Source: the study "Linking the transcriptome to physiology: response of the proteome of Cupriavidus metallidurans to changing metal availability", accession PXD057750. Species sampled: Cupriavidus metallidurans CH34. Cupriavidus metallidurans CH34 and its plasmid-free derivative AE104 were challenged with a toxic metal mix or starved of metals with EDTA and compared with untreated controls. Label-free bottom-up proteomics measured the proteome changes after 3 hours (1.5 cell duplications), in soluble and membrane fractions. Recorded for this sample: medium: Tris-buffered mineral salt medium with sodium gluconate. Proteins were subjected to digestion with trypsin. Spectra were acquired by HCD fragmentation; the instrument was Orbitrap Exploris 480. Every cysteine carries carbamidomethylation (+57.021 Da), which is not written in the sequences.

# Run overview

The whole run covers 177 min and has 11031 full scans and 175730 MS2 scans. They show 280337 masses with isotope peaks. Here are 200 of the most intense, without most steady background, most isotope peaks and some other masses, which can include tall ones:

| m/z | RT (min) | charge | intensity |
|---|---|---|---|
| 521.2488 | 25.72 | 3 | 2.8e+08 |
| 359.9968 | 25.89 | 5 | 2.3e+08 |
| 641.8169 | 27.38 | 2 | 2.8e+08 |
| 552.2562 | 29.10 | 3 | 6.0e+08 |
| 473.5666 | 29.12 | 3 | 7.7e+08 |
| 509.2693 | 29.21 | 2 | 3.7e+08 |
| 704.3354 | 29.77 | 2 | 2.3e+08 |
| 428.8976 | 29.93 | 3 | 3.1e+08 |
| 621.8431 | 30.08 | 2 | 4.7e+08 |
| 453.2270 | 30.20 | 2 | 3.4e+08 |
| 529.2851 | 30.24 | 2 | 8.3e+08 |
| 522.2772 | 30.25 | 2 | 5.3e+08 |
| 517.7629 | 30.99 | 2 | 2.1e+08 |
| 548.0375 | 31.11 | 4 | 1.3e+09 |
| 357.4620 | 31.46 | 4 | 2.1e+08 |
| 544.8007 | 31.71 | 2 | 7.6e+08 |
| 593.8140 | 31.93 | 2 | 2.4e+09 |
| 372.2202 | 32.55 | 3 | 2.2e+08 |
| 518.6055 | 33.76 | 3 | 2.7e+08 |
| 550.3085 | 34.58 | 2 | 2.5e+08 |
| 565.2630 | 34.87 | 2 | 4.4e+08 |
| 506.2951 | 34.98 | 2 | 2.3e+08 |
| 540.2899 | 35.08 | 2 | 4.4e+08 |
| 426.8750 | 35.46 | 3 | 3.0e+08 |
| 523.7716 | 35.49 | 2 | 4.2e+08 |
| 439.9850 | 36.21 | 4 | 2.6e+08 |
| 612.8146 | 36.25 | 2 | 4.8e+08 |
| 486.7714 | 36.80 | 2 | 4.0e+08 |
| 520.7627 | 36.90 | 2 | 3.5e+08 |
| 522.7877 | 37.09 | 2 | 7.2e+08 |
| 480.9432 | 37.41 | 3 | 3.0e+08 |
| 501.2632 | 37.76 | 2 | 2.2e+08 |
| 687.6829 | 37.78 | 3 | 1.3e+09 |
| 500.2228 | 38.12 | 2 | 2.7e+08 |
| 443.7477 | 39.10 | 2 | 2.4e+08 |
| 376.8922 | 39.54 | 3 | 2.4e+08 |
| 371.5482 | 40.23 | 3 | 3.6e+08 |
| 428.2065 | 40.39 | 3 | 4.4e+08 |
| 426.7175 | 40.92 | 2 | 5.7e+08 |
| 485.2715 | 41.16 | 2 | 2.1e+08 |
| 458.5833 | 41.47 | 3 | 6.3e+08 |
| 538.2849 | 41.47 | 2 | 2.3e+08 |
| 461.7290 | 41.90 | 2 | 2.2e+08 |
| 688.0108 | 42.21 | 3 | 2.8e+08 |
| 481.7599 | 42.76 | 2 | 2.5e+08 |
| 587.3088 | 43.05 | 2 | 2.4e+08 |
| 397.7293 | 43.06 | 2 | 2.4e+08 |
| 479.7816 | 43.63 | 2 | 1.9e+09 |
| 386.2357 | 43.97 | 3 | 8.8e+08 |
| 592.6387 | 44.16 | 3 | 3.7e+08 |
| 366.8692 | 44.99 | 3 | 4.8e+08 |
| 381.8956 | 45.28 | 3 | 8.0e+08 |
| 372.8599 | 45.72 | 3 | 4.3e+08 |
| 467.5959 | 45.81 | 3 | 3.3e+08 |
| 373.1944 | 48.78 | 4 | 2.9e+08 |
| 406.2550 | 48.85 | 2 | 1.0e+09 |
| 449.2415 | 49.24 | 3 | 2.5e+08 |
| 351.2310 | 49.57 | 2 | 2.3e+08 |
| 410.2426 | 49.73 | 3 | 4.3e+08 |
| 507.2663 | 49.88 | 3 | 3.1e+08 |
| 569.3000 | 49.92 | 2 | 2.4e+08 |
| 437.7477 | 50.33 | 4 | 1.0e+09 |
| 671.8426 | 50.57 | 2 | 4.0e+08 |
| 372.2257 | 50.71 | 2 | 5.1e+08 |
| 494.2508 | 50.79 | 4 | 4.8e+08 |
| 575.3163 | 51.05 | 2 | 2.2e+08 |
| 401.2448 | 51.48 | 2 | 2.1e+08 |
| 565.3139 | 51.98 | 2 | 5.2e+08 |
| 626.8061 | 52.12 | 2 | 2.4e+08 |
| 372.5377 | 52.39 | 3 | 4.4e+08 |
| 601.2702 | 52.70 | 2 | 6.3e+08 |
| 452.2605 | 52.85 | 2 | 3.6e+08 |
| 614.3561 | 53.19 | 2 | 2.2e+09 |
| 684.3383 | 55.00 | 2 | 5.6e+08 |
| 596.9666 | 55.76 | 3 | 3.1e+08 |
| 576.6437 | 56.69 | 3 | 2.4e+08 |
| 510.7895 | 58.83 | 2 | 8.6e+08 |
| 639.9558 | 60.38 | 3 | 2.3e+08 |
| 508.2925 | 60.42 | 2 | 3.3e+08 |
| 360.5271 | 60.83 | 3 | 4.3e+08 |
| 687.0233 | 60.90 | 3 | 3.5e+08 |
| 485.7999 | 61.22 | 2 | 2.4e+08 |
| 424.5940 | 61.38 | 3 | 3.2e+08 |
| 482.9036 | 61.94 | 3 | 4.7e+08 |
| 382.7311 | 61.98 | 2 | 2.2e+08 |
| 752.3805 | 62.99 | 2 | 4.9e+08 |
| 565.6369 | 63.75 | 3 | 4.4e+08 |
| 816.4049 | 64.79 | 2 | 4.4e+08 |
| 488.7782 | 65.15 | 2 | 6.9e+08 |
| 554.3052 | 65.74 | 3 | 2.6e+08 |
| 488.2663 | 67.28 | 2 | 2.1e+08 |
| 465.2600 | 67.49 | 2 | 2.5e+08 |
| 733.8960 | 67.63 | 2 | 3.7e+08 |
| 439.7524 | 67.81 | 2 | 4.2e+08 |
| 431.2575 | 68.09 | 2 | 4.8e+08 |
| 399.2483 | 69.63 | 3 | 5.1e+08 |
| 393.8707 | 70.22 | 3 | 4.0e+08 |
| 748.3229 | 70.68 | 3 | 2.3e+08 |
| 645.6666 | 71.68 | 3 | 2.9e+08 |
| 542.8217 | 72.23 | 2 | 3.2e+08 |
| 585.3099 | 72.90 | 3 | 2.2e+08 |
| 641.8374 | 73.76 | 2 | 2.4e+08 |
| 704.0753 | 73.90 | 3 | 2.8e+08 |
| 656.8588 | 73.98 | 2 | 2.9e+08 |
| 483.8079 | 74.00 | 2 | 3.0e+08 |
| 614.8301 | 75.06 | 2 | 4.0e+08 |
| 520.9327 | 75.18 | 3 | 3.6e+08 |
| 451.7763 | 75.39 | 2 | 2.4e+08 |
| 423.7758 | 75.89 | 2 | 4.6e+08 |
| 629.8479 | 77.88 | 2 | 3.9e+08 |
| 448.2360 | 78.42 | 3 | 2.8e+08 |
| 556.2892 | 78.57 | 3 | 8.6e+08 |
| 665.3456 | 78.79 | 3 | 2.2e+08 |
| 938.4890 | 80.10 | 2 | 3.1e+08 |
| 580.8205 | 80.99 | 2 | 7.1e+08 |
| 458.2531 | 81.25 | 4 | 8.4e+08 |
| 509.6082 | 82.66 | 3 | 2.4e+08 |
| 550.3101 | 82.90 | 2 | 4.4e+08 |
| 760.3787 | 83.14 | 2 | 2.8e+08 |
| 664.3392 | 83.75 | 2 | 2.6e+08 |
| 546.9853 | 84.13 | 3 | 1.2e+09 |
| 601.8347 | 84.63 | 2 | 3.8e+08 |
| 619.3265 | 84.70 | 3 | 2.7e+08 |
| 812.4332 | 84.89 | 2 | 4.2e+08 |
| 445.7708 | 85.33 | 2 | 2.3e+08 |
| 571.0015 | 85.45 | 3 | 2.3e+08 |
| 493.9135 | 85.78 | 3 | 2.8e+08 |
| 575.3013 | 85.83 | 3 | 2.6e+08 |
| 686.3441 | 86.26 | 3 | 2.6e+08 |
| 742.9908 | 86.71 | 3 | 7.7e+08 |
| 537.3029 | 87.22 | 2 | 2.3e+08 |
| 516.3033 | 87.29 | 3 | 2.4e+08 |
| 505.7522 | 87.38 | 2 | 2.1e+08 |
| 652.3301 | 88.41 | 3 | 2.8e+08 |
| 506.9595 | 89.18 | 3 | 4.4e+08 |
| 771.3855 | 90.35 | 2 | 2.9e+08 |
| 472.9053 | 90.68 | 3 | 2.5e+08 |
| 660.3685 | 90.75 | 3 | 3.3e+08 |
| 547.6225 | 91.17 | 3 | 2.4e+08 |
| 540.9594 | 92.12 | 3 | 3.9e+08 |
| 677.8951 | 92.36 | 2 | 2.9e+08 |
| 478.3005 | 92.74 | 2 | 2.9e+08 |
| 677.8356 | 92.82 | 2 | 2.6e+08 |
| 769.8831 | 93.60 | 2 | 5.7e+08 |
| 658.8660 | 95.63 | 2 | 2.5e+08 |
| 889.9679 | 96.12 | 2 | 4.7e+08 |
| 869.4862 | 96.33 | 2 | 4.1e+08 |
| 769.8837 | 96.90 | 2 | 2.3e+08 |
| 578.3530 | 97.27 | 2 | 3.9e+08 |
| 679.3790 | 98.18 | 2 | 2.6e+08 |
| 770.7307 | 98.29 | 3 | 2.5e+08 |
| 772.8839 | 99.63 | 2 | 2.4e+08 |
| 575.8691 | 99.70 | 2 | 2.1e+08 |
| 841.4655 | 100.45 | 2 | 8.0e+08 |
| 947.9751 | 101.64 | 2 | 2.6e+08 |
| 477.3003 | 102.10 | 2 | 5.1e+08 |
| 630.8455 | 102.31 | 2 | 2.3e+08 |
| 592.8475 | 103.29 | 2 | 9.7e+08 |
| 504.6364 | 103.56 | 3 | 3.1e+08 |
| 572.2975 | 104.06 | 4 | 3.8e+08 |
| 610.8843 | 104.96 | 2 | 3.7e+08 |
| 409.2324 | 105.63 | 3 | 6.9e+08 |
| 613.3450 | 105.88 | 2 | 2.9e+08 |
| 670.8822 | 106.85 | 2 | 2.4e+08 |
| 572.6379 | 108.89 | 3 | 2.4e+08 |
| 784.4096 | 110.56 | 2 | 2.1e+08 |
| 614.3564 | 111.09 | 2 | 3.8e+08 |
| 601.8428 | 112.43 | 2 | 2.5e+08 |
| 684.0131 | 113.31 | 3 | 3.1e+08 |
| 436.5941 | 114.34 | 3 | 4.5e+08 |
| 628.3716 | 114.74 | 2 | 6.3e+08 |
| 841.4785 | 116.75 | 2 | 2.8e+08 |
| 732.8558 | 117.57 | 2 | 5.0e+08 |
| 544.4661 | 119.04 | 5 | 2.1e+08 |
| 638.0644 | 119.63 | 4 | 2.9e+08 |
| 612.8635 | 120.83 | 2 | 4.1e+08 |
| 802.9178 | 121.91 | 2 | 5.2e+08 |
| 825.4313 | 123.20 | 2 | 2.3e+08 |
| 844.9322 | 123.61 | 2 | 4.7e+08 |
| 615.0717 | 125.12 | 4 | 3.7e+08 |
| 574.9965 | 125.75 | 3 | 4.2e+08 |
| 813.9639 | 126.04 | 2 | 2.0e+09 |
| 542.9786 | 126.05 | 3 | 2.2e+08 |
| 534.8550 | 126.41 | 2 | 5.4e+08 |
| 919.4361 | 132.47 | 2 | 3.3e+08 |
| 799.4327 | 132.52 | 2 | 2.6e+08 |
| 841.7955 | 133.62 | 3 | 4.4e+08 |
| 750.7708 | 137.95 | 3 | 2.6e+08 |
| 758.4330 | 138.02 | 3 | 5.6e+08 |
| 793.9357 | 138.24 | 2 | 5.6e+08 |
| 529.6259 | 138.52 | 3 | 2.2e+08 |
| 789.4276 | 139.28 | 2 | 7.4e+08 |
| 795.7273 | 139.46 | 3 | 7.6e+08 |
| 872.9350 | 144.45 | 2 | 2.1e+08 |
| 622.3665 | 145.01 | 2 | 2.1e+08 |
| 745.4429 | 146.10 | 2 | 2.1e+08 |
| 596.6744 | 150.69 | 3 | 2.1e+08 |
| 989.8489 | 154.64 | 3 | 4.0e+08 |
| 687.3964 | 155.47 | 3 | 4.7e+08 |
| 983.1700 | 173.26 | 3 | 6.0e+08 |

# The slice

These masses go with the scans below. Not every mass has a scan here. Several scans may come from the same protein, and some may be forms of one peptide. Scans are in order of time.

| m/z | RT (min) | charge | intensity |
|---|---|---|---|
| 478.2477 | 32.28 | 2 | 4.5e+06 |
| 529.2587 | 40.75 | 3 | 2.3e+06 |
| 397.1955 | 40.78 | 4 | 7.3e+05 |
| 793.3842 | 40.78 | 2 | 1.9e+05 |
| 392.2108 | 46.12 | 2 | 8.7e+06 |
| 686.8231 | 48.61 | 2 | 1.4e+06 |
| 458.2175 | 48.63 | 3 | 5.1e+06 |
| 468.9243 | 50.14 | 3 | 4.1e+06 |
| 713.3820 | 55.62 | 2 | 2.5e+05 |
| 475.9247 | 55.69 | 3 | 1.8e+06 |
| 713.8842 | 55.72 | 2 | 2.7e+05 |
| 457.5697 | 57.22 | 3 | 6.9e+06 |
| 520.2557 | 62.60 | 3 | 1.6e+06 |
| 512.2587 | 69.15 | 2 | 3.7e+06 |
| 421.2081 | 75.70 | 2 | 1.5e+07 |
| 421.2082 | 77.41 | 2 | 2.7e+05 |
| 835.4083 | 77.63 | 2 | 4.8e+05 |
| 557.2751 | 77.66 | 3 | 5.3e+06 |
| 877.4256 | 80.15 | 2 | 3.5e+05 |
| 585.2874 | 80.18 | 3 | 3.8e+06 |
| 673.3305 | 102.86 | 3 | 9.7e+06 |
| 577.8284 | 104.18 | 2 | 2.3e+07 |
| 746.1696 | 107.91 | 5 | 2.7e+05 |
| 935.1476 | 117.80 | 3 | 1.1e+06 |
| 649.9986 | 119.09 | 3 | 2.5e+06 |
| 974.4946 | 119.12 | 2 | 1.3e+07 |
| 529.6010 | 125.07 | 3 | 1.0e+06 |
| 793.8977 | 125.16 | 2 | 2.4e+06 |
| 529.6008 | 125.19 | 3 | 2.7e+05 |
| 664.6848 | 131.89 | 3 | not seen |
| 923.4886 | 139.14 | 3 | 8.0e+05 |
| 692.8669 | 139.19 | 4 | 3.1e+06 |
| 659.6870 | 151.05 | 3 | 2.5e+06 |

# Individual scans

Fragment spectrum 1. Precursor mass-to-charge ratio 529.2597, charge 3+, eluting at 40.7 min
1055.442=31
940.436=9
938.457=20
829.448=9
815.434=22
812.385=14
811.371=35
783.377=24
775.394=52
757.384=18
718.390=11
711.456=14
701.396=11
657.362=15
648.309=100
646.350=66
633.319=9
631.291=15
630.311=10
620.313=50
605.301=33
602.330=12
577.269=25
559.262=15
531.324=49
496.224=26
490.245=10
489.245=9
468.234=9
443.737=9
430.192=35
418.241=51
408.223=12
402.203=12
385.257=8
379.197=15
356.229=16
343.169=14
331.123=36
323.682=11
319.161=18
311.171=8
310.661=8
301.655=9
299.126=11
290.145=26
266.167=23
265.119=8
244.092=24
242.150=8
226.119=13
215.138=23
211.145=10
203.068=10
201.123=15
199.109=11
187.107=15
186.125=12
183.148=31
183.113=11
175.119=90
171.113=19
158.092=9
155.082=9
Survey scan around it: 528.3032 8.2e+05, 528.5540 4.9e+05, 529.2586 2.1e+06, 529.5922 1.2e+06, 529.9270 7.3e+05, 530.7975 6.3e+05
Candidate: GREFSAYEDLKDR
Confidence: 0.99
Protein: Glucans biosynthesis protein G (mdoG, Q1LG62)
Peak identities: y1-NH3 158.092, y1 175.119, y4^2 266.167, y2 290.145, y5^2 323.682, b3 343.169, y6-H2O^2 379.197, y3 418.241, b4 490.245, y4 531.324, b5-H2O 559.262, b5 577.269, a6 620.313, y5 646.350, b6 648.309, y6-H2O 757.384, y6 775.394, a7 783.377, b7 811.371, y7 938.457, b9 1055.442

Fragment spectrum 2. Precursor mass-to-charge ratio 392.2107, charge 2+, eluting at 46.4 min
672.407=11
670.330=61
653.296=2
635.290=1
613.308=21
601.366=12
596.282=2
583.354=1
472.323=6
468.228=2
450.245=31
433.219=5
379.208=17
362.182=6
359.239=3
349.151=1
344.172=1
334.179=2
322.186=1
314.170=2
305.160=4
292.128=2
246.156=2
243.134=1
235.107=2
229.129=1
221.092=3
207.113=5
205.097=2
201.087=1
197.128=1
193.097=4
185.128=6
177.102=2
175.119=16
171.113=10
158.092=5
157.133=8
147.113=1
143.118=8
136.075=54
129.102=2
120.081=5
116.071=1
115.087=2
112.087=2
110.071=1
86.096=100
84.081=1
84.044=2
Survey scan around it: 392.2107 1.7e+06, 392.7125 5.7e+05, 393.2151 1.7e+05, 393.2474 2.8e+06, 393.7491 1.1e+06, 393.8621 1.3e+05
Candidate: LGYAGFR
Confidence: 0.99
Protein: Glucans biosynthesis protein G (mdoG, Q1LG62)
Peak identities: L/I immonium 86.096, R-NH3 immonium 112.087, F immonium 120.081, Y immonium 136.075, a2 143.118, y1-NH3 158.092, b2 171.113, y1 175.119, int(GF-CO) 177.102, int(GY-CO) 193.097, int(GF) 205.097, int(YA-CO) 207.113, int(GY) 221.092, int(YA) 235.107, int(GYA) 292.128, y2-NH3 305.160, y2 322.186, b3 334.179, int(GYAG) 349.151, y3-NH3 362.182, y3 379.208, y4-NH3 433.219, y4 450.245, y5-NH3 596.282, y5 613.308, y6-NH3 653.296, y6 670.330

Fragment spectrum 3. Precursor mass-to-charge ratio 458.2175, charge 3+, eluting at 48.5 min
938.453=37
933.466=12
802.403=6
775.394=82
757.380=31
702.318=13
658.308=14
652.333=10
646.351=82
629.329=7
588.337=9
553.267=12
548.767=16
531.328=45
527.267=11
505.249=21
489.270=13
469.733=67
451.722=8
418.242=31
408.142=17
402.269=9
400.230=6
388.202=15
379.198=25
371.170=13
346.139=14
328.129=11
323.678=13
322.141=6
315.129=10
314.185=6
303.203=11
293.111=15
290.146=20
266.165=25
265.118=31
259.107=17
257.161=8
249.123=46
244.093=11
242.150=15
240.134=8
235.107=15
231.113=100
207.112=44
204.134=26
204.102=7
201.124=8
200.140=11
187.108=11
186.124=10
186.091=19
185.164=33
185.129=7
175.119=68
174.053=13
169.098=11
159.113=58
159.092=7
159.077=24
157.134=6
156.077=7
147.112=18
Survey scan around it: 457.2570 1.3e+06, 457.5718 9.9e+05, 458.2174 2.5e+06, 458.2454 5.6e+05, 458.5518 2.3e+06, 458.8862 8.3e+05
Compared with scan 1, this peptide measures about 213.13 Da lighter. Shared peaks include that scan's y2, y3, y4, y4^2, y5, y5^2, y6 and y7.
Candidate: EFSAYEDLKDR
Confidence: 0.99
Protein: Glucans biosynthesis protein G (mdoG, Q1LG62)
Peak identities: int(SA) 159.077, y1 175.119, int(FS-CO) 207.112, int(FS) 235.107, a2 249.123, y4-H2O^2 257.161, b2-H2O 259.107, int(YE-CO) 265.118, y4^2 266.165, y2 290.146, int(YE) 293.111, int(SAY) 322.141, y5^2 323.678, b3-H2O 346.139, y6-H2O^2 379.198, y6^2 388.202, y3-H2O 400.230, int(YED) 408.142, y3 418.242, y7^2 469.733, y8^2 505.249, y4 531.328, y9^2 548.767, y5-NH3 629.329, y5 646.351, y6-H2O 757.380, y6 775.394, y7 938.453

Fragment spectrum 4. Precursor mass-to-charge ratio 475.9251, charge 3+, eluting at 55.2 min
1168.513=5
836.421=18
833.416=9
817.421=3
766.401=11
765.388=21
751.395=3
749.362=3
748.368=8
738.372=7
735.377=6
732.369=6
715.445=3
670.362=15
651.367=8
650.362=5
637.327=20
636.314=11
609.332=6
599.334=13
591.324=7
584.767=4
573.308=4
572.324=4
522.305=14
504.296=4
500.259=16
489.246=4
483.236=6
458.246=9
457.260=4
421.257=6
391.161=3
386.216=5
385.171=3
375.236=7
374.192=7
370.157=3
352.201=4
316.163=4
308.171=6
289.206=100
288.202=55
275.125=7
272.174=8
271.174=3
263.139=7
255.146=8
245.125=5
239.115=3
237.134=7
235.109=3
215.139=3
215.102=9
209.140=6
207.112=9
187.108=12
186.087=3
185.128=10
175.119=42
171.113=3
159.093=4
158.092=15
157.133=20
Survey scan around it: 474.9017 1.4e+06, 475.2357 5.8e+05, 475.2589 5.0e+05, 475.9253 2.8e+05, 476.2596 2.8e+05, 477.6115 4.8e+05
Candidate: HVALSTFAVNNPR
Confidence: 0.95
Protein: Glucans biosynthesis protein G (mdoG, Q1LG62)
Peak identities: y1-NH3 158.092, y1 175.119, a2 209.140, b2 237.134, y2-NH3 255.146, y2 272.174, b3 308.171, y3 386.216, b4 421.257, y4-NH3 483.236, y4 500.259, b6-H2O 591.324, y5 599.334, b6 609.332, y6 670.362, y7 817.421

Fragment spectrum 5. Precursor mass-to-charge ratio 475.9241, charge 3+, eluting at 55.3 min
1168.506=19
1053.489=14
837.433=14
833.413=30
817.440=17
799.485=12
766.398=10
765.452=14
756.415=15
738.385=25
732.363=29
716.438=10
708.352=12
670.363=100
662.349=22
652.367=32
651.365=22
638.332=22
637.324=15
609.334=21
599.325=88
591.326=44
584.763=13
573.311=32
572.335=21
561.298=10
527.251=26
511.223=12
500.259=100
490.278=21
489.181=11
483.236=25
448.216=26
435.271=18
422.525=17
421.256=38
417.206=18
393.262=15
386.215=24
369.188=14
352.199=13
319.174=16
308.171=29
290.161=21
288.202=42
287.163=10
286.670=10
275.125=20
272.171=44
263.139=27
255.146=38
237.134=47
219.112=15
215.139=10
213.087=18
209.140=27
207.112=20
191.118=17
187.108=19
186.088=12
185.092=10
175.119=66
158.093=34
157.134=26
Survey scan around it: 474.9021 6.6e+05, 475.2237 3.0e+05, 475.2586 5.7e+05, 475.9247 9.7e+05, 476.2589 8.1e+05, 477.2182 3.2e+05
The same precursor as scan 4 and at about the same time. Shared peaks include scan 4's b6, y1, y2, y3, y4, y5, y6 and y7.
Candidate: HVALSTFAVNNPR
Confidence: 0.99
Protein: Glucans biosynthesis protein G (mdoG, Q1LG62)
Peak identities: y1-NH3 158.093, y1 175.119, int(FA-CO) 191.118, a2 209.140, int(FA) 219.112, b2 237.134, y2-NH3 255.146, y2 272.171, b3-H2O 290.161, b3 308.171, y3-NH3 369.188, y3 386.215, a4 393.262, b4 421.256, y4-NH3 483.236, b5-H2O 490.278, y4 500.259, b6-H2O 591.326, y5 599.325, b6 609.334, y6 670.363, b7-H2O 738.385, y7 817.440

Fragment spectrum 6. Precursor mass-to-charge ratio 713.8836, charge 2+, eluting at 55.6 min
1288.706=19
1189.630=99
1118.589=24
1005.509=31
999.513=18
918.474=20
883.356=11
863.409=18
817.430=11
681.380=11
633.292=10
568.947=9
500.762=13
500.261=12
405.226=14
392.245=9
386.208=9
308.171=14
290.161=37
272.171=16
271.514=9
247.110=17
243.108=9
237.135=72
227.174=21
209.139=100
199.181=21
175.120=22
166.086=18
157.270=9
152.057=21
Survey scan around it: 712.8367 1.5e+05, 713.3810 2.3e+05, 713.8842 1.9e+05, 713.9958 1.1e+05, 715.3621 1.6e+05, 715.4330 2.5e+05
Candidate: HVALSTFAVNNPR via the M+1 peak
Confidence: 0.99
Protein: Glucans biosynthesis protein G (mdoG, Q1LG62)
Peak identities: y1 175.120, a2 209.139, b2 237.135, y2 272.171, b3-H2O 290.161, b3 308.171, y3 386.208, y4 500.261, y7 817.430, y8 918.474, y9 1005.509, y10 1118.589, y11 1189.630, y12 1288.706

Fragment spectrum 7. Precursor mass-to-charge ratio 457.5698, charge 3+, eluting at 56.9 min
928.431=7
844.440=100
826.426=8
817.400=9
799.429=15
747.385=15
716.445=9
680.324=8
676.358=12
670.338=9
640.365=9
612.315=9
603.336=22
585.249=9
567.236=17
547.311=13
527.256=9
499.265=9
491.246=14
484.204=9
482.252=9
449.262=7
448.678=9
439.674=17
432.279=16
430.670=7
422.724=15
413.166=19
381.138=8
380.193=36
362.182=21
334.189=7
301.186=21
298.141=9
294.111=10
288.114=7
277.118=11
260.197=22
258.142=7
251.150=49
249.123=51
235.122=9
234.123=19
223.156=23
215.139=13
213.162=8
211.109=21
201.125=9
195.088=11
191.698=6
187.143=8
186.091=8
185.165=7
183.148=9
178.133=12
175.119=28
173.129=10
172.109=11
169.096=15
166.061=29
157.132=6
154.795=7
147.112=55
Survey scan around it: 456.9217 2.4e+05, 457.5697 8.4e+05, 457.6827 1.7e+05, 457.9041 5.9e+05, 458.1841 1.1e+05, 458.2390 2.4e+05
Candidate: FELHPAEDATLK
Confidence: 0.99
Protein: Glucans biosynthesis protein G (mdoG, Q1LG62)
Peak identities: y1 147.112, a2 249.123, y2 260.197, b2 277.118, int(PAE) 298.141, int(ELH-H2O) 362.182, int(ELH) 380.193, int(PAED) 413.166, y8^2 422.724, y4 432.279, y9-H2O^2 482.252, int(PAEDA) 484.204, y9^2 491.246, a4 499.265, b4 527.256, y5 547.311, int(PAEDAT) 585.249, y11^2 612.315, y6 676.358, y7 747.385, y8-H2O 826.426, y8 844.440

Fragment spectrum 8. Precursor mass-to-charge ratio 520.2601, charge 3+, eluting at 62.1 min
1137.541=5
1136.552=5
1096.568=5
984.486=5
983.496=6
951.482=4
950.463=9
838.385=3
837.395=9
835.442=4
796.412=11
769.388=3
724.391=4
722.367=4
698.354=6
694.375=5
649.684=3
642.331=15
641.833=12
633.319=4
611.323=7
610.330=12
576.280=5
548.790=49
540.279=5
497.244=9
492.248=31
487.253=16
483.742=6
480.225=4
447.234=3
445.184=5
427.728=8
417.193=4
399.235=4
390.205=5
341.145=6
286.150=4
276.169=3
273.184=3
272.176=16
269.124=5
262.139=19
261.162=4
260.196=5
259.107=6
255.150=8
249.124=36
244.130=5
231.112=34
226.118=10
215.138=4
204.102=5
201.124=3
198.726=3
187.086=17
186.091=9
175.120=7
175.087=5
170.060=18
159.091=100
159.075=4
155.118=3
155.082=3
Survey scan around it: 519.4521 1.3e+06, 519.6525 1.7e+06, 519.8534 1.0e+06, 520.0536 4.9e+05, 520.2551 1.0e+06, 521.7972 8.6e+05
Candidate: EFWIERPNPQDK
Confidence: 0.99
Protein: Glucans biosynthesis protein G (mdoG, Q1LG62)
Peak identities: W immonium 159.091, y3-NH3^2 187.086, int(PQ) 226.118, y4^2 244.130, a2 249.124, b2-H2O 259.107, y2 262.139, int(ER) 286.150, int(PQD) 341.145, y3 390.205, int(IER) 399.235, y7^2 427.728, b3-H2O 445.184, y8-NH3^2 483.742, y4 487.253, y8^2 492.248, int(ERPN) 497.244, y9-NH3^2 540.279, y9^2 548.790, b4 576.280, y10-NH3^2 633.319, y10^2 641.833, y10^2 M+1 642.331, y6 698.354, y8 983.496, y9 1096.568

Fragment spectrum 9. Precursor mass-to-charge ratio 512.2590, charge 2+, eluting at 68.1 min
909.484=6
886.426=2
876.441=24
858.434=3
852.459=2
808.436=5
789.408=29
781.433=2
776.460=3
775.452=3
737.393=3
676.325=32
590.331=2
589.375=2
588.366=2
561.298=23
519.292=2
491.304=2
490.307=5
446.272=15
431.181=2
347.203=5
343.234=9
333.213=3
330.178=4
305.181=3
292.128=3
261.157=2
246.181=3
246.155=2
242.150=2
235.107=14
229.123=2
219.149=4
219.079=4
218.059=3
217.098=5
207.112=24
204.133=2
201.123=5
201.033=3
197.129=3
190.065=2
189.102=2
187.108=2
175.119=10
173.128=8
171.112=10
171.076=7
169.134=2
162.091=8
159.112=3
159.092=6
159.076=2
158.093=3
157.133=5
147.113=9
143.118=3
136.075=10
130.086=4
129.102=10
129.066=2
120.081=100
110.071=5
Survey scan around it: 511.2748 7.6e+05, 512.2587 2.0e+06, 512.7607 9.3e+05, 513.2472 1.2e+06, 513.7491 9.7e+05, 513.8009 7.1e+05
Candidate: FSLDDVTAR
Confidence: 0.99
Protein: Glucans biosynthesis protein G (mdoG, Q1LG62)
Peak identities: F immonium 120.081, y1-NH3 158.093, int(SL-CO) 173.128, y1 175.119, int(SL) 201.123, a2 207.112, b2-H2O 217.098, b2 235.107, y2 246.155, b3-H2O 330.178, y3 347.203, y4 446.272, y5 561.298, y6 676.325, y7 789.408, y8-H2O 858.434, y8 876.441

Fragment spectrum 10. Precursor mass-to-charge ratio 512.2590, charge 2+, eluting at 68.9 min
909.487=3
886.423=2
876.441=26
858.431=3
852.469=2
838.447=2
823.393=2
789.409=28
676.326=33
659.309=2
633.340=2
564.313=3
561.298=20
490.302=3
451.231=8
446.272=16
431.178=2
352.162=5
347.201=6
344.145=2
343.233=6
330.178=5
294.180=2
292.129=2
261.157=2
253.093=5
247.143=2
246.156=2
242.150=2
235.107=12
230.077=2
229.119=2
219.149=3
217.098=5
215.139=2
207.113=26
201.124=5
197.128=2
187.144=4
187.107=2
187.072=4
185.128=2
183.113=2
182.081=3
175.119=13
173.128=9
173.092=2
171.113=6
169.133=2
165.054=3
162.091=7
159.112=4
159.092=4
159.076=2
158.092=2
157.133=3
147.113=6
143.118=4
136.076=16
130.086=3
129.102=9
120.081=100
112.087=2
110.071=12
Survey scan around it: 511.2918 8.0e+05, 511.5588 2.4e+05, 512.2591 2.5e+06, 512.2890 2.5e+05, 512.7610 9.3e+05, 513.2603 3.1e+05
The same precursor as scan 9. Recurring here: that scan's y1, y2, y3, y4, y5, y6, y7 and y8.
Candidate: FSLDDVTAR
Confidence: 0.99
Protein: Glucans biosynthesis protein G (mdoG, Q1LG62)
Peak identities: R-NH3 immonium 112.087, F immonium 120.081, y1-NH3 158.092, int(TA) 173.092, int(SL-CO) 173.128, y1 175.119, int(SL-H2O) 183.113, int(SL) 201.124, a2 207.113, b2-H2O 217.098, int(LD) 229.119, b2 235.107, y2 246.156, b3-H2O 330.178, int(LDD) 344.145, y3 347.201, int(SLDD) 431.178, y4 446.272, y5 561.298, b6-H2O 659.309, y6 676.326, y7 789.409, y8-H2O 858.431, y8 876.441

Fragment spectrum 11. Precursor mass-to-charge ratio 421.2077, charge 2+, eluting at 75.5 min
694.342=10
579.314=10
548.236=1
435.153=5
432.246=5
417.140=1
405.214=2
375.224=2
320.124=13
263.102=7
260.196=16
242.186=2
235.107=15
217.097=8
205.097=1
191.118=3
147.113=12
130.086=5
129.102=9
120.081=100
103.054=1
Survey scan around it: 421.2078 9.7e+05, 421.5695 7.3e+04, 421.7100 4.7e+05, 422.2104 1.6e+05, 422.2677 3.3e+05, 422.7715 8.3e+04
Candidate: FDFGDLK
Confidence: 0.99
Protein: Glucans biosynthesis protein G (mdoG, Q1LG62)
Peak identities: F immonium 120.081, y1-H2O 129.102, y1-NH3 130.086, y1 147.113, int(FG) 205.097, a2 235.107, y2-H2O 242.186, y2 260.196, b2 263.102, int(DFG) 320.124, y3 375.224, y4 432.246, int(DFGD) 435.153, y5 579.314, y6 694.342

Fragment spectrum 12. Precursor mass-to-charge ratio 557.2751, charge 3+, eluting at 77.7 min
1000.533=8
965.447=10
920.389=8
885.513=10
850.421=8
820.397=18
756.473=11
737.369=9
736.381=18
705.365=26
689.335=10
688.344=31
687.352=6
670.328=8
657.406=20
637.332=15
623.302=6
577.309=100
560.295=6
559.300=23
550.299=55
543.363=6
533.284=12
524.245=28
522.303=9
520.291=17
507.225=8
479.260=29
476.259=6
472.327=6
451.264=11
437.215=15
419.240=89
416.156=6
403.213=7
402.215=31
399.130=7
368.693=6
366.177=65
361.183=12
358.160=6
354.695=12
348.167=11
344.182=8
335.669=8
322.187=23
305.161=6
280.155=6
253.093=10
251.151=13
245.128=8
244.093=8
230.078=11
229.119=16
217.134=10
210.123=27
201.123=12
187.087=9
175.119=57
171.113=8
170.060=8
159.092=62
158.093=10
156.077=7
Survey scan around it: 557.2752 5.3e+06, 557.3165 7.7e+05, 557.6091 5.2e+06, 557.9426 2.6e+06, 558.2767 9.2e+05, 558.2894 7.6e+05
Candidate: LDHLAWNDQGTPFR
Confidence: 0.99
Protein: Glucans biosynthesis protein G (mdoG, Q1LG62)
Peak identities: y1-NH3 158.093, W immonium 159.092, y1 175.119, a2 201.123, y3^2 210.123, int(PF-CO) 217.134, b2 229.119, int(ND) 230.078, int(DQ) 244.093, int(PF) 245.128, int(HL) 251.151, int(DH) 253.093, y5-H2O^2 280.155, y2-NH3 305.161, y2 322.187, y6-H2O^2 344.182, b3-H2O 348.167, b3 366.177, b6^2 368.693, y3-NH3 402.215, int(WND) 416.156, y3 419.240, int(DHLA) 437.215, a4 451.264, b4 479.260, y4 520.291, a5 522.303, b5 550.299, y5-H2O 559.300, y5 577.309, y6-H2O 687.352, y6-NH3 688.344, y6 705.365, b6 736.381, y7 820.397, b7 850.421, b8 965.447
Another precursor seems to contribute: LDEVNALLAR (2+, m/z 557.32): b3 358.160, y4 472.327, y5 543.363, y6 657.406, y7 756.473, y8 885.513

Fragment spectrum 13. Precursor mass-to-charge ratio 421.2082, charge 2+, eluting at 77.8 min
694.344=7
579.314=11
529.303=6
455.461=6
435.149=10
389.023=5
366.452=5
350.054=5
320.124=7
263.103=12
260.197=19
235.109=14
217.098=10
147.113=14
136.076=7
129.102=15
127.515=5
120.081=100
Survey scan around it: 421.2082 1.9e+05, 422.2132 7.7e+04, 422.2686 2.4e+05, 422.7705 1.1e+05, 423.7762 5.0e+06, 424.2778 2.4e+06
The same precursor as scan 11, but 2 min later. Recurring here: that scan's b2, y1, y2, y5 and y6.
Candidate: FDFGDLK
Confidence: 0.98
Protein: Glucans biosynthesis protein G (mdoG, Q1LG62)
Peak identities: F immonium 120.081, y1-H2O 129.102, y1 147.113, a2 235.109, y2 260.197, b2 263.103, int(DFG) 320.124, int(DFGD) 435.149, y5 579.314, y6 694.344

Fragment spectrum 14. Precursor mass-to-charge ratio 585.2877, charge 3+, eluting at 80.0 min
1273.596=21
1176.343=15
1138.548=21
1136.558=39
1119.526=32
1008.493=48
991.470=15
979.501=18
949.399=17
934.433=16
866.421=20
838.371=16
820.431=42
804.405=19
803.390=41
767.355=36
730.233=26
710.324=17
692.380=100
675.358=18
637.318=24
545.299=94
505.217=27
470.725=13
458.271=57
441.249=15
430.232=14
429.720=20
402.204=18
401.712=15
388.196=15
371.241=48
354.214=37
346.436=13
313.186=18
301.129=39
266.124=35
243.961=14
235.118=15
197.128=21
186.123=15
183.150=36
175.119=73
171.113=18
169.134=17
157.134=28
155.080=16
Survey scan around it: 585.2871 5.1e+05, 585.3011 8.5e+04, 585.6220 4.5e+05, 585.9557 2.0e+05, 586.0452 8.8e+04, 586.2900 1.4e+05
Candidate: LGFYHQGMQFSSPVR
Confidence: 0.99
Protein: Glucans biosynthesis protein G (mdoG, Q1LG62)
Peak identities: int(PV-CO) 169.134, b2 171.113, y1 175.119, y3^2 186.123, int(PV) 197.128, int(HQ) 266.124, int(YH) 301.129, y3-NH3 354.214, y3 371.241, y7-H2O^2 401.712, y7-NH3^2 402.204, y4-NH3 441.249, y4 458.271, int(GFYH) 505.217, y5 545.299, y11^2 637.318, y6-NH3 675.358, y6 692.380, y12-NH3^2 710.324, b7 803.390, y7 820.431, b8 934.433, y9-NH3 991.470, y9 1008.493, y10-NH3 1119.526, y10 1136.558, y11 1273.596

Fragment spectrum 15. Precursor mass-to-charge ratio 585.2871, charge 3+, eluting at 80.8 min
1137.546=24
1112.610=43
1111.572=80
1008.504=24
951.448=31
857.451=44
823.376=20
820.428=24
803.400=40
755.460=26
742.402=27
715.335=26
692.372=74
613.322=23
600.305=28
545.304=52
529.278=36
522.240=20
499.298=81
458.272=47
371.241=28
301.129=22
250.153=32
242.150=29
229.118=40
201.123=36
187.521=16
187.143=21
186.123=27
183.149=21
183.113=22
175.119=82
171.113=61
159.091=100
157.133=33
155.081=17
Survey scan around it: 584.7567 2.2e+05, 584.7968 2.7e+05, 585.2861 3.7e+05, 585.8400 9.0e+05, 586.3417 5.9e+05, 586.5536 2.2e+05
The same precursor as scan 14. Shared peaks include that scan's y1, y3, y3^2, y4, y5, y6, y7 and y9.
Candidate: LGFYHQGMQFSSPVR
Confidence: 0.99
Protein: Glucans biosynthesis protein G (mdoG, Q1LG62)
Peak identities: b2 171.113, y1 175.119, y3^2 186.123, y3 371.241, y4 458.272, y5 545.304, y6 692.372, y7-NH3 803.400, y7 820.428, y9 1008.504

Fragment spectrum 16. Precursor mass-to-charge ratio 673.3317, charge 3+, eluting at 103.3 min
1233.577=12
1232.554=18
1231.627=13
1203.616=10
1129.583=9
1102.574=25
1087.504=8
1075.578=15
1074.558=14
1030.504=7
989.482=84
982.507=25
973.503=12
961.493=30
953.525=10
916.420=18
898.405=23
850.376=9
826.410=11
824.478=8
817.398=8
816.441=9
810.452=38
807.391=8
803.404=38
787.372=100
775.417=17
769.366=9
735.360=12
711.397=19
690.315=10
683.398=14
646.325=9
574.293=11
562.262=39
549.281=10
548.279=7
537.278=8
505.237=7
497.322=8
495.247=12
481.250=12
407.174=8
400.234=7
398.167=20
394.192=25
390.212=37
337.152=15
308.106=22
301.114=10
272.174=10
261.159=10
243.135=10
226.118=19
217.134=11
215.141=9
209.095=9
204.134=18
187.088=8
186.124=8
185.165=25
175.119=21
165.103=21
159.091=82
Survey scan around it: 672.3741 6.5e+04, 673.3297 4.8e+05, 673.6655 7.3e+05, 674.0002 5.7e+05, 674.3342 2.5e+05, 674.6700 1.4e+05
Candidate: YDLRPSAWIEPQGDWGK
Confidence: 0.99
Protein: Glucans biosynthesis protein G (mdoG, Q1LG62)
Peak identities: W immonium 159.091, y2-H2O 186.124, y2 204.134, int(IE-CO) 215.141, int(PQ) 226.118, int(IE) 243.135, int(QGD) 301.114, y6-NH3^2 337.152, y3 390.212, y7^2 394.192, int(PQGD) 398.167, b8^2 495.247, y4 505.237, b4 548.279, y5 562.262, y6 690.315, y7-H2O 769.366, y7 787.372, b7 803.404, y8-H2O 898.405, y8 916.420, a8 961.493, b8 989.482, b9 1102.574, a10 1203.616, b10 1231.627

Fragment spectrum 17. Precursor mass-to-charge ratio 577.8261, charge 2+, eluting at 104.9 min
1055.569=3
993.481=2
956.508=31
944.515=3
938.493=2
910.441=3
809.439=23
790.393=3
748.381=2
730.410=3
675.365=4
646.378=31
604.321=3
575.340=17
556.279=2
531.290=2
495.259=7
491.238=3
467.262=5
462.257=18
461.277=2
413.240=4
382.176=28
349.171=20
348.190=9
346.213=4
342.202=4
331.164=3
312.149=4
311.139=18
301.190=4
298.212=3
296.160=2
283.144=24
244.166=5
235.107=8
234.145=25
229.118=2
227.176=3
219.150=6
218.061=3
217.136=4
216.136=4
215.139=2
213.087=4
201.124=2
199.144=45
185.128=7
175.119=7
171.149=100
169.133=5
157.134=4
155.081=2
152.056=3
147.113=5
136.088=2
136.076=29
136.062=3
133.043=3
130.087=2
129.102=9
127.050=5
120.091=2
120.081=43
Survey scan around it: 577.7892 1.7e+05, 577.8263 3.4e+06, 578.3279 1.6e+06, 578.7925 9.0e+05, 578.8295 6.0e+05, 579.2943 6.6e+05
Candidate: VVFYALLDSK
Confidence: 0.99
Protein: Glucans biosynthesis protein G (mdoG, Q1LG62)
Peak identities: F immonium 120.081, y1-H2O 129.102, y1-NH3 130.087, Y immonium 136.076, y1 147.113, int(AL-CO) 157.134, a2 171.149, int(AL) 185.128, b2 199.144, int(LD-CO) 201.124, y2-H2O 216.136, int(LL) 227.176, int(LD) 229.118, y2 234.145, int(YA) 235.107, int(FY-CO) 283.144, int(ALL) 298.212, int(FY) 311.139, y3-H2O 331.164, int(LLD) 342.202, b3 346.213, int(YAL) 348.190, y3 349.171, int(FYA) 382.176, int(ALLD) 413.240, int(YALL) 461.277, y4 462.257, int(FYAL) 495.259, y5 575.340, y6 646.378, y7 809.439, y8-H2O 938.493, y8 956.508, y9 1055.569

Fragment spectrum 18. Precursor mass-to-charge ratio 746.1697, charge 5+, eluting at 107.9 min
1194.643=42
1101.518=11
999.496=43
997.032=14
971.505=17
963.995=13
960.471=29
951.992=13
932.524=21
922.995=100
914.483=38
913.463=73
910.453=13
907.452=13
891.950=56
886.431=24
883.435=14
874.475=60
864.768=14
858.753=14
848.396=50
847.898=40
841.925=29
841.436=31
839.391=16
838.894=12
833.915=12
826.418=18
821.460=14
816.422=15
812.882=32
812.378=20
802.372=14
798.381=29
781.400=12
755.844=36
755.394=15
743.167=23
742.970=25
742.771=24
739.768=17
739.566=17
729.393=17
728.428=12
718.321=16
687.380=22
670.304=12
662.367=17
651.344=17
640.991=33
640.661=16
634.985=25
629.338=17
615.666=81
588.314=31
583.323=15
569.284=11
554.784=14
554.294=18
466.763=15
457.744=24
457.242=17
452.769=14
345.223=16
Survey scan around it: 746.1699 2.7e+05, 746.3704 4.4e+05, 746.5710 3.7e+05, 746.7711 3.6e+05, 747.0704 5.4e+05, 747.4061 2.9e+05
Candidate: DANNFRPALHDSN(deam)GLAIHTGDGEWLWRPLNNPK
Confidence: 0.50
Protein: Glucans biosynthesis protein G (mdoG, Q1LG62), if the peptide is right
Peak identities: y16^3 640.661, y16^3 M+1 640.991, y10^2 662.367, b6 718.321, precursor-NH3^5 742.771, precursor-NH3^5 M+1 742.970, precursor-NH3^5 M+2 743.167, y12^2 755.394, b14^2 755.844, b15^2 812.378, b15^2 M+1 812.882, y7-NH3 821.460, b16-H2O^2 838.894, b16-NH3^2 839.391, y14^2 841.436, b16^2 847.898, b16^2 M+1 848.396, y15-NH3^2 883.435, b8 886.431, y15^2 891.950, y16^2 960.471, y26^3 971.505, b9 999.496

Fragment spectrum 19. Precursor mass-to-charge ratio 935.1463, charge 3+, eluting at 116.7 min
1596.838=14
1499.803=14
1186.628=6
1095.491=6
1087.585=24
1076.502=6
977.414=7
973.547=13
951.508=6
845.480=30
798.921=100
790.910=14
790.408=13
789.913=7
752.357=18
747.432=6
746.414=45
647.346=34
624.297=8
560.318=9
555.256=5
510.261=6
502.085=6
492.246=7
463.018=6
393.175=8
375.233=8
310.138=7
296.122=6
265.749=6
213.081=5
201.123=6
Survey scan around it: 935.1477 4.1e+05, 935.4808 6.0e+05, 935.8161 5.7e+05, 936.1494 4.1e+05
Candidate: VLSETWSYQIPPDTVNQVVSGQTVR
Confidence: 0.90
Protein: Glucans biosynthesis protein G (mdoG, Q1LG62)
Peak identities: int(LS) 201.123, int(PPD) 310.138, y3 375.233, int(SYQI) 492.246, y5 560.318, int(PPDTVN) 624.297, y6 647.346, y7 746.414, y15-H2O^2 789.913, y15-NH3^2 790.408, y15-NH3^2 M+1 790.910, y15^2 798.921, y8 845.480, y9 973.547, b9-H2O 1076.502, y10 1087.585, y14 1499.803, y15 1596.838

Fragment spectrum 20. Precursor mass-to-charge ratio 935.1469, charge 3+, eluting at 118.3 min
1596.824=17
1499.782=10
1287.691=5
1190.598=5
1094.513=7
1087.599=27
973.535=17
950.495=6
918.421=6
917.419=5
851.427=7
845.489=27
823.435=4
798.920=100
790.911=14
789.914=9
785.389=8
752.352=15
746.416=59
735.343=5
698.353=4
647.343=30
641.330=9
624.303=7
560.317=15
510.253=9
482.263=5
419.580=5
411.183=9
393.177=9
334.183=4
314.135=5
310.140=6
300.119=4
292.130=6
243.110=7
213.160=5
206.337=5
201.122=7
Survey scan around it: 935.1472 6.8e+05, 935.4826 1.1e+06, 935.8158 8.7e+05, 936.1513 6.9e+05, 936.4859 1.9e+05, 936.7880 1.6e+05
The same precursor as scan 19, but 2 min later. Shared peaks include that scan's y6, y7, y8, y9, y10, y14, y15 and y15^2.
Candidate: VLSETWSYQIPPDTVNQVVSGQTVR
Confidence: 0.90
Protein: Glucans biosynthesis protein G (mdoG, Q1LG62)
Peak identities: int(LS) 201.122, b2 213.160, int(NQ) 243.110, int(YQ) 292.130, int(PPD) 310.140, int(PDT) 314.135, int(PPDTV) 510.253, y5 560.317, int(PPDTVN) 624.303, y6 647.343, b6-H2O 698.353, y7 746.416, b7-H2O 785.389, y15-H2O^2 789.914, y15^2 798.920, y8 845.489, y9 973.535, y10 1087.599, b9 1094.513, y12 1287.691, y14 1499.782, y15 1596.824

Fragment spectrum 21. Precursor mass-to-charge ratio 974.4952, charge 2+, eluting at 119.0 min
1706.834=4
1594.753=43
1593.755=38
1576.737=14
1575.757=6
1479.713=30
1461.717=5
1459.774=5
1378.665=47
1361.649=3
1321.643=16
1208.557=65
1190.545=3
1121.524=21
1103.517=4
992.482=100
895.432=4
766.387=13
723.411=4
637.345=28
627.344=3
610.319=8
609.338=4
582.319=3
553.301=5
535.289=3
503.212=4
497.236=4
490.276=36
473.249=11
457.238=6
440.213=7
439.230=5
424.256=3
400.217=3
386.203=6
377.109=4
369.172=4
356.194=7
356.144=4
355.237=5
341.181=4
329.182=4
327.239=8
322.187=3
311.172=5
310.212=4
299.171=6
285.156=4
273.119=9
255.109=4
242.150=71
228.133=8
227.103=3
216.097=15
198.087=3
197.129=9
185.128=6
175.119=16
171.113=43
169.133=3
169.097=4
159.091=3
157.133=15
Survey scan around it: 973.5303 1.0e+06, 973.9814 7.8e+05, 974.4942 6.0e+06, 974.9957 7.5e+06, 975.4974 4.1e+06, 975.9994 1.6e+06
Candidate: GLAINTGLSEPEEFPAFR
Confidence: 0.99
Protein: Glucans biosynthesis protein G (mdoG, Q1LG62)
Peak identities: int(LA-CO) 157.133, int(PA) 169.097, b2 171.113, y1 175.119, int(LA) 185.128, int(NT-H2O) 198.087, int(NT) 216.097, int(EP) 227.103, int(IN) 228.133, b3 242.150, int(NTG-H2O) 255.109, int(NTG) 273.119, int(AIN) 299.171, int(INT-H2O) 311.172, y2 322.187, a4 327.239, int(INT) 329.182, b4 355.237, int(EPE) 356.144, int(INTG) 386.203, int(AINT) 400.217, y4-NH3 473.249, y4 490.276, int(PEEF) 503.212, b6-NH3 553.301, b7-H2O 609.338, b7-NH3 610.319, b7 627.344, y5 637.345, y6 766.387, y7 895.432, y8 992.482, y9-H2O 1103.517, y9 1121.524, y10-H2O 1190.545, y10 1208.557, y11 1321.643, y12 1378.665, y13 1479.713, y14-NH3 1576.737, y14 1593.755, y14 M+1 1594.753, y15 1706.834

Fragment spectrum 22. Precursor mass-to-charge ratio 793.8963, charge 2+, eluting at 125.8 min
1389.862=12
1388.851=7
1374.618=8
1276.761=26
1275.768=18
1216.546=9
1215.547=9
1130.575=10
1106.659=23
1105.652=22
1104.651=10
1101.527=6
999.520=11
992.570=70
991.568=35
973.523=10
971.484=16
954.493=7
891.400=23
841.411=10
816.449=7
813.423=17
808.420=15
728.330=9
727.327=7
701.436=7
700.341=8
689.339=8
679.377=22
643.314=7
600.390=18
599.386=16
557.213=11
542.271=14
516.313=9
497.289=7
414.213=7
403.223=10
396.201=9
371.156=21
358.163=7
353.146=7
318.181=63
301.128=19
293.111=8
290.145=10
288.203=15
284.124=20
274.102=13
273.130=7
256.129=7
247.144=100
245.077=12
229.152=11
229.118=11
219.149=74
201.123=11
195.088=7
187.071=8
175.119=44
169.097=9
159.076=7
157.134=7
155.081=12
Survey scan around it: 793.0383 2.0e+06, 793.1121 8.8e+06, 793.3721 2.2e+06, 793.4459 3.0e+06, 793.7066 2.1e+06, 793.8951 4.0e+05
Candidate: LDEVMSVLGASYFR
Confidence: 0.90
Protein: Glucans biosynthesis protein G (mdoG, Q1LG62)
Peak identities: y1 175.119, a2 201.123, b2 229.118, b3 358.163, y5 643.314, y6 700.341, y7 813.423, y9 999.520, y10 1130.575
Another precursor seems to contribute: HYLQFSDLSADEYEYLLDR (3+, m/z 793.04): y2 290.145, b2 301.128, b3 414.213, y4 516.313, b4 542.271, y5 679.377, b5 689.339, y6 808.420, b7 891.400, y7 971.484, y9 1215.547

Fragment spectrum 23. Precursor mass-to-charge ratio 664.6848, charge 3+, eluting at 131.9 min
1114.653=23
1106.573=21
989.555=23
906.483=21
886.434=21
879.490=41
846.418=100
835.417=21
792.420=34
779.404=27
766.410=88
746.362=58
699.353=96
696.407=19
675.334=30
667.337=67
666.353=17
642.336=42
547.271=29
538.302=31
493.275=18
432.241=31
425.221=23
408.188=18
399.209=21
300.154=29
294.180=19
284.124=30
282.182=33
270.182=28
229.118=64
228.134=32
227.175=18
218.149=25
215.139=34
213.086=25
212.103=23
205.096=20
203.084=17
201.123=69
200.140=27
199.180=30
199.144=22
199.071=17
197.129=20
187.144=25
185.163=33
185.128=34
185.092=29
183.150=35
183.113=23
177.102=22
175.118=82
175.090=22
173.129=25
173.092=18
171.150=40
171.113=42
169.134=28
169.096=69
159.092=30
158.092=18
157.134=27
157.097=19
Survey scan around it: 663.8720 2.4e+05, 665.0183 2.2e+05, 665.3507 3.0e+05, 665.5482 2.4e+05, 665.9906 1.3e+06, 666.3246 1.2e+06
Candidate: VGIAPLTSM(ox)FLFGPNQQR
Confidence: 0.90
Protein: Glucans biosynthesis protein G (mdoG, Q1LG62)
Peak identities: b2 157.097, y1-NH3 158.092, y1 175.118, b3 270.182, y5 642.336, y6 699.353, y7 846.418, y9 1106.573

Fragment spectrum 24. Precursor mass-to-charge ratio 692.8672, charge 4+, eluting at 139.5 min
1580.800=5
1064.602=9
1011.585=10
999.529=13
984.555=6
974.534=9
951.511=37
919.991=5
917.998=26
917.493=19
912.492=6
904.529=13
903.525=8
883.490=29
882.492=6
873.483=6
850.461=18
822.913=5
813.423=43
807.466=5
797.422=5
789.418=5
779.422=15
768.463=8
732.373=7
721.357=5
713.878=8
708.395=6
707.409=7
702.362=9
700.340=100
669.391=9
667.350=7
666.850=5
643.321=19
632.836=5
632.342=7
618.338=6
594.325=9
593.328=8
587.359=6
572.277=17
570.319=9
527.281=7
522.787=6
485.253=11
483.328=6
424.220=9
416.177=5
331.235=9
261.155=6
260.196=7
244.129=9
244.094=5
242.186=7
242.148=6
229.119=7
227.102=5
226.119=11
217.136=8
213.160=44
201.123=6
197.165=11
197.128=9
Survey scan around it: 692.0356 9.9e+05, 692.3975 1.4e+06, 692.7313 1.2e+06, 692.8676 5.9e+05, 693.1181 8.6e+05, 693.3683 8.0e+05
Compared with scan 22, this peptide measures about 1181.66 Da heavier. Recurring here: scan 22's y5, y6, y7 and y9.
Candidate: VLYPVNRPDKLDEVMSVLGASYFR
Confidence: 0.90
Protein: Glucans biosynthesis protein G (mdoG, Q1LG62)
Peak identities: b2 213.160, int(LGA) 242.148, y3 485.253, y4 572.277, y5 643.321, y6 700.340, y7 813.423, y8 912.492, y9 999.529
Another precursor seems to contribute: KIAGLGEVDKITASVFDALK (3+, m/z 692.40): b2 242.186, y2 260.196, y3 331.235, b5 483.328, y5 593.328, b7 669.391, b8 768.463, y8 850.461, b9 883.490, y9 951.511, b10 1011.585, y10 1064.602

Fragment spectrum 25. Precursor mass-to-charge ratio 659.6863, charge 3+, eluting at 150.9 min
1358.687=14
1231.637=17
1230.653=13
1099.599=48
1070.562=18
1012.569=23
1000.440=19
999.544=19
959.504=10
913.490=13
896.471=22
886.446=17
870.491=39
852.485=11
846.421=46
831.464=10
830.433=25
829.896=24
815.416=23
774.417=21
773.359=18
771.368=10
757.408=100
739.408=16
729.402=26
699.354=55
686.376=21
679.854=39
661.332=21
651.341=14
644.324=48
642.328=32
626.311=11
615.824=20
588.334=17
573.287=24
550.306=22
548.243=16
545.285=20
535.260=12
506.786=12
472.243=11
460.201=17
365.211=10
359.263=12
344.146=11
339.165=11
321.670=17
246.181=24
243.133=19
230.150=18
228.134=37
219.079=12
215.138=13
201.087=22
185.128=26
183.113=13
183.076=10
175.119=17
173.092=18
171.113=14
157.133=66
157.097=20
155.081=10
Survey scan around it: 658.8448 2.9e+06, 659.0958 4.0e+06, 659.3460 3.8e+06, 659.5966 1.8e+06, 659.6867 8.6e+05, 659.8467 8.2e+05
Candidate: VGIAPLTSMFLFGPNQQR via the M+1 peak
Confidence: 0.90
Protein: Glucans biosynthesis protein G (mdoG, Q1LG62)
Peak identities: b2 157.097, y1 175.119, y5^2 321.670, y5 642.328, y6 699.354, y7 846.421, y8 959.504

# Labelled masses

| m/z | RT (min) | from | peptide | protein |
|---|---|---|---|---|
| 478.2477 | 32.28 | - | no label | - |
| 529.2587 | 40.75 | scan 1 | GREFSAYEDLKDR | mdoG |
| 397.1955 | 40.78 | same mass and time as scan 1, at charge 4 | GREFSAYEDLKDR | mdoG |
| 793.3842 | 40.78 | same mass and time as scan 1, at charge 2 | GREFSAYEDLKDR | mdoG |
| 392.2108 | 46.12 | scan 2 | LGYAGFR | mdoG |
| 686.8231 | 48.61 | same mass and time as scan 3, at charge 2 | EFSAYEDLKDR | mdoG |
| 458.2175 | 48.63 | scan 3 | EFSAYEDLKDR | mdoG |
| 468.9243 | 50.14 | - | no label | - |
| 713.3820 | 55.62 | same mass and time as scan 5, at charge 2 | HVALSTFAVNNPR | mdoG |
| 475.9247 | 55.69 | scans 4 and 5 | HVALSTFAVNNPR | mdoG |
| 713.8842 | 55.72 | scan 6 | HVALSTFAVNNPR via the M+1 peak | mdoG |
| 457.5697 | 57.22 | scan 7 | FELHPAEDATLK | mdoG |
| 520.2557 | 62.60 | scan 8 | EFWIERPNPQDK | mdoG |
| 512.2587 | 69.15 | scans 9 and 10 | FSLDDVTAR | mdoG |
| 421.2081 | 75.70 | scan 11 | FDFGDLK | mdoG |
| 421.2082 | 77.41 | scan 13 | FDFGDLK | mdoG |
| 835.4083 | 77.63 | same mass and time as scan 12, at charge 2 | LDHLAWNDQGTPFR | mdoG |
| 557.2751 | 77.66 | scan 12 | LDHLAWNDQGTPFR | mdoG |
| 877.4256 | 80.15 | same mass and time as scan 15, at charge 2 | LGFYHQGMQFSSPVR | mdoG |
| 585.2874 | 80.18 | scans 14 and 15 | LGFYHQGMQFSSPVR | mdoG |
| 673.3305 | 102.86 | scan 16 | YDLRPSAWIEPQGDWGK | mdoG |
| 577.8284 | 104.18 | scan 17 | VVFYALLDSK | mdoG |
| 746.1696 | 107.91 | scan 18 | DANNFRPALHDSN(deam)GLAIHTGDGEWLWRPLNNPK (only a guess) | mdoG, if the peptide is right |
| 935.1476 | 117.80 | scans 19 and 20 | VLSETWSYQIPPDTVNQVVSGQTVR | mdoG |
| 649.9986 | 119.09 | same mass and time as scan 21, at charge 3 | GLAINTGLSEPEEFPAFR | mdoG |
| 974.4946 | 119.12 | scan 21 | GLAINTGLSEPEEFPAFR | mdoG |
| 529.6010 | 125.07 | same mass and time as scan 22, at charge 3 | LDEVMSVLGASYFR | mdoG |
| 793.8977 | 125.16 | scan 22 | LDEVMSVLGASYFR | mdoG |
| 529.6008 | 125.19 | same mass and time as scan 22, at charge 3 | LDEVMSVLGASYFR | mdoG |
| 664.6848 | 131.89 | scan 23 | VGIAPLTSM(ox)FLFGPNQQR | mdoG |
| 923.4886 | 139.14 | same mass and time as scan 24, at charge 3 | VLYPVNRPDKLDEVMSVLGASYFR | mdoG |
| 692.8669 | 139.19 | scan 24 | VLYPVNRPDKLDEVMSVLGASYFR | mdoG |
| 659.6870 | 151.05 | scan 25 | VGIAPLTSMFLFGPNQQR via the M+1 peak | mdoG |

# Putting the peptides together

- Scans 1, 2, 3, 4, 5, 6, 7, 8, 9, 10, 11, 12, 13, 14, 15, 16, 17, 19, 20, 21, 22, 23, 24 and 25: 17 peptides of Glucans biosynthesis protein G (mdoG, Q1LG62). These scans cover residues 37-45, 80-108, 127-133, 142-172, 186-215, 217-226, 234-245, 259-276, 310-322, 330-359 and 512-536 of its 536 residues. Scan 18 may belong here too.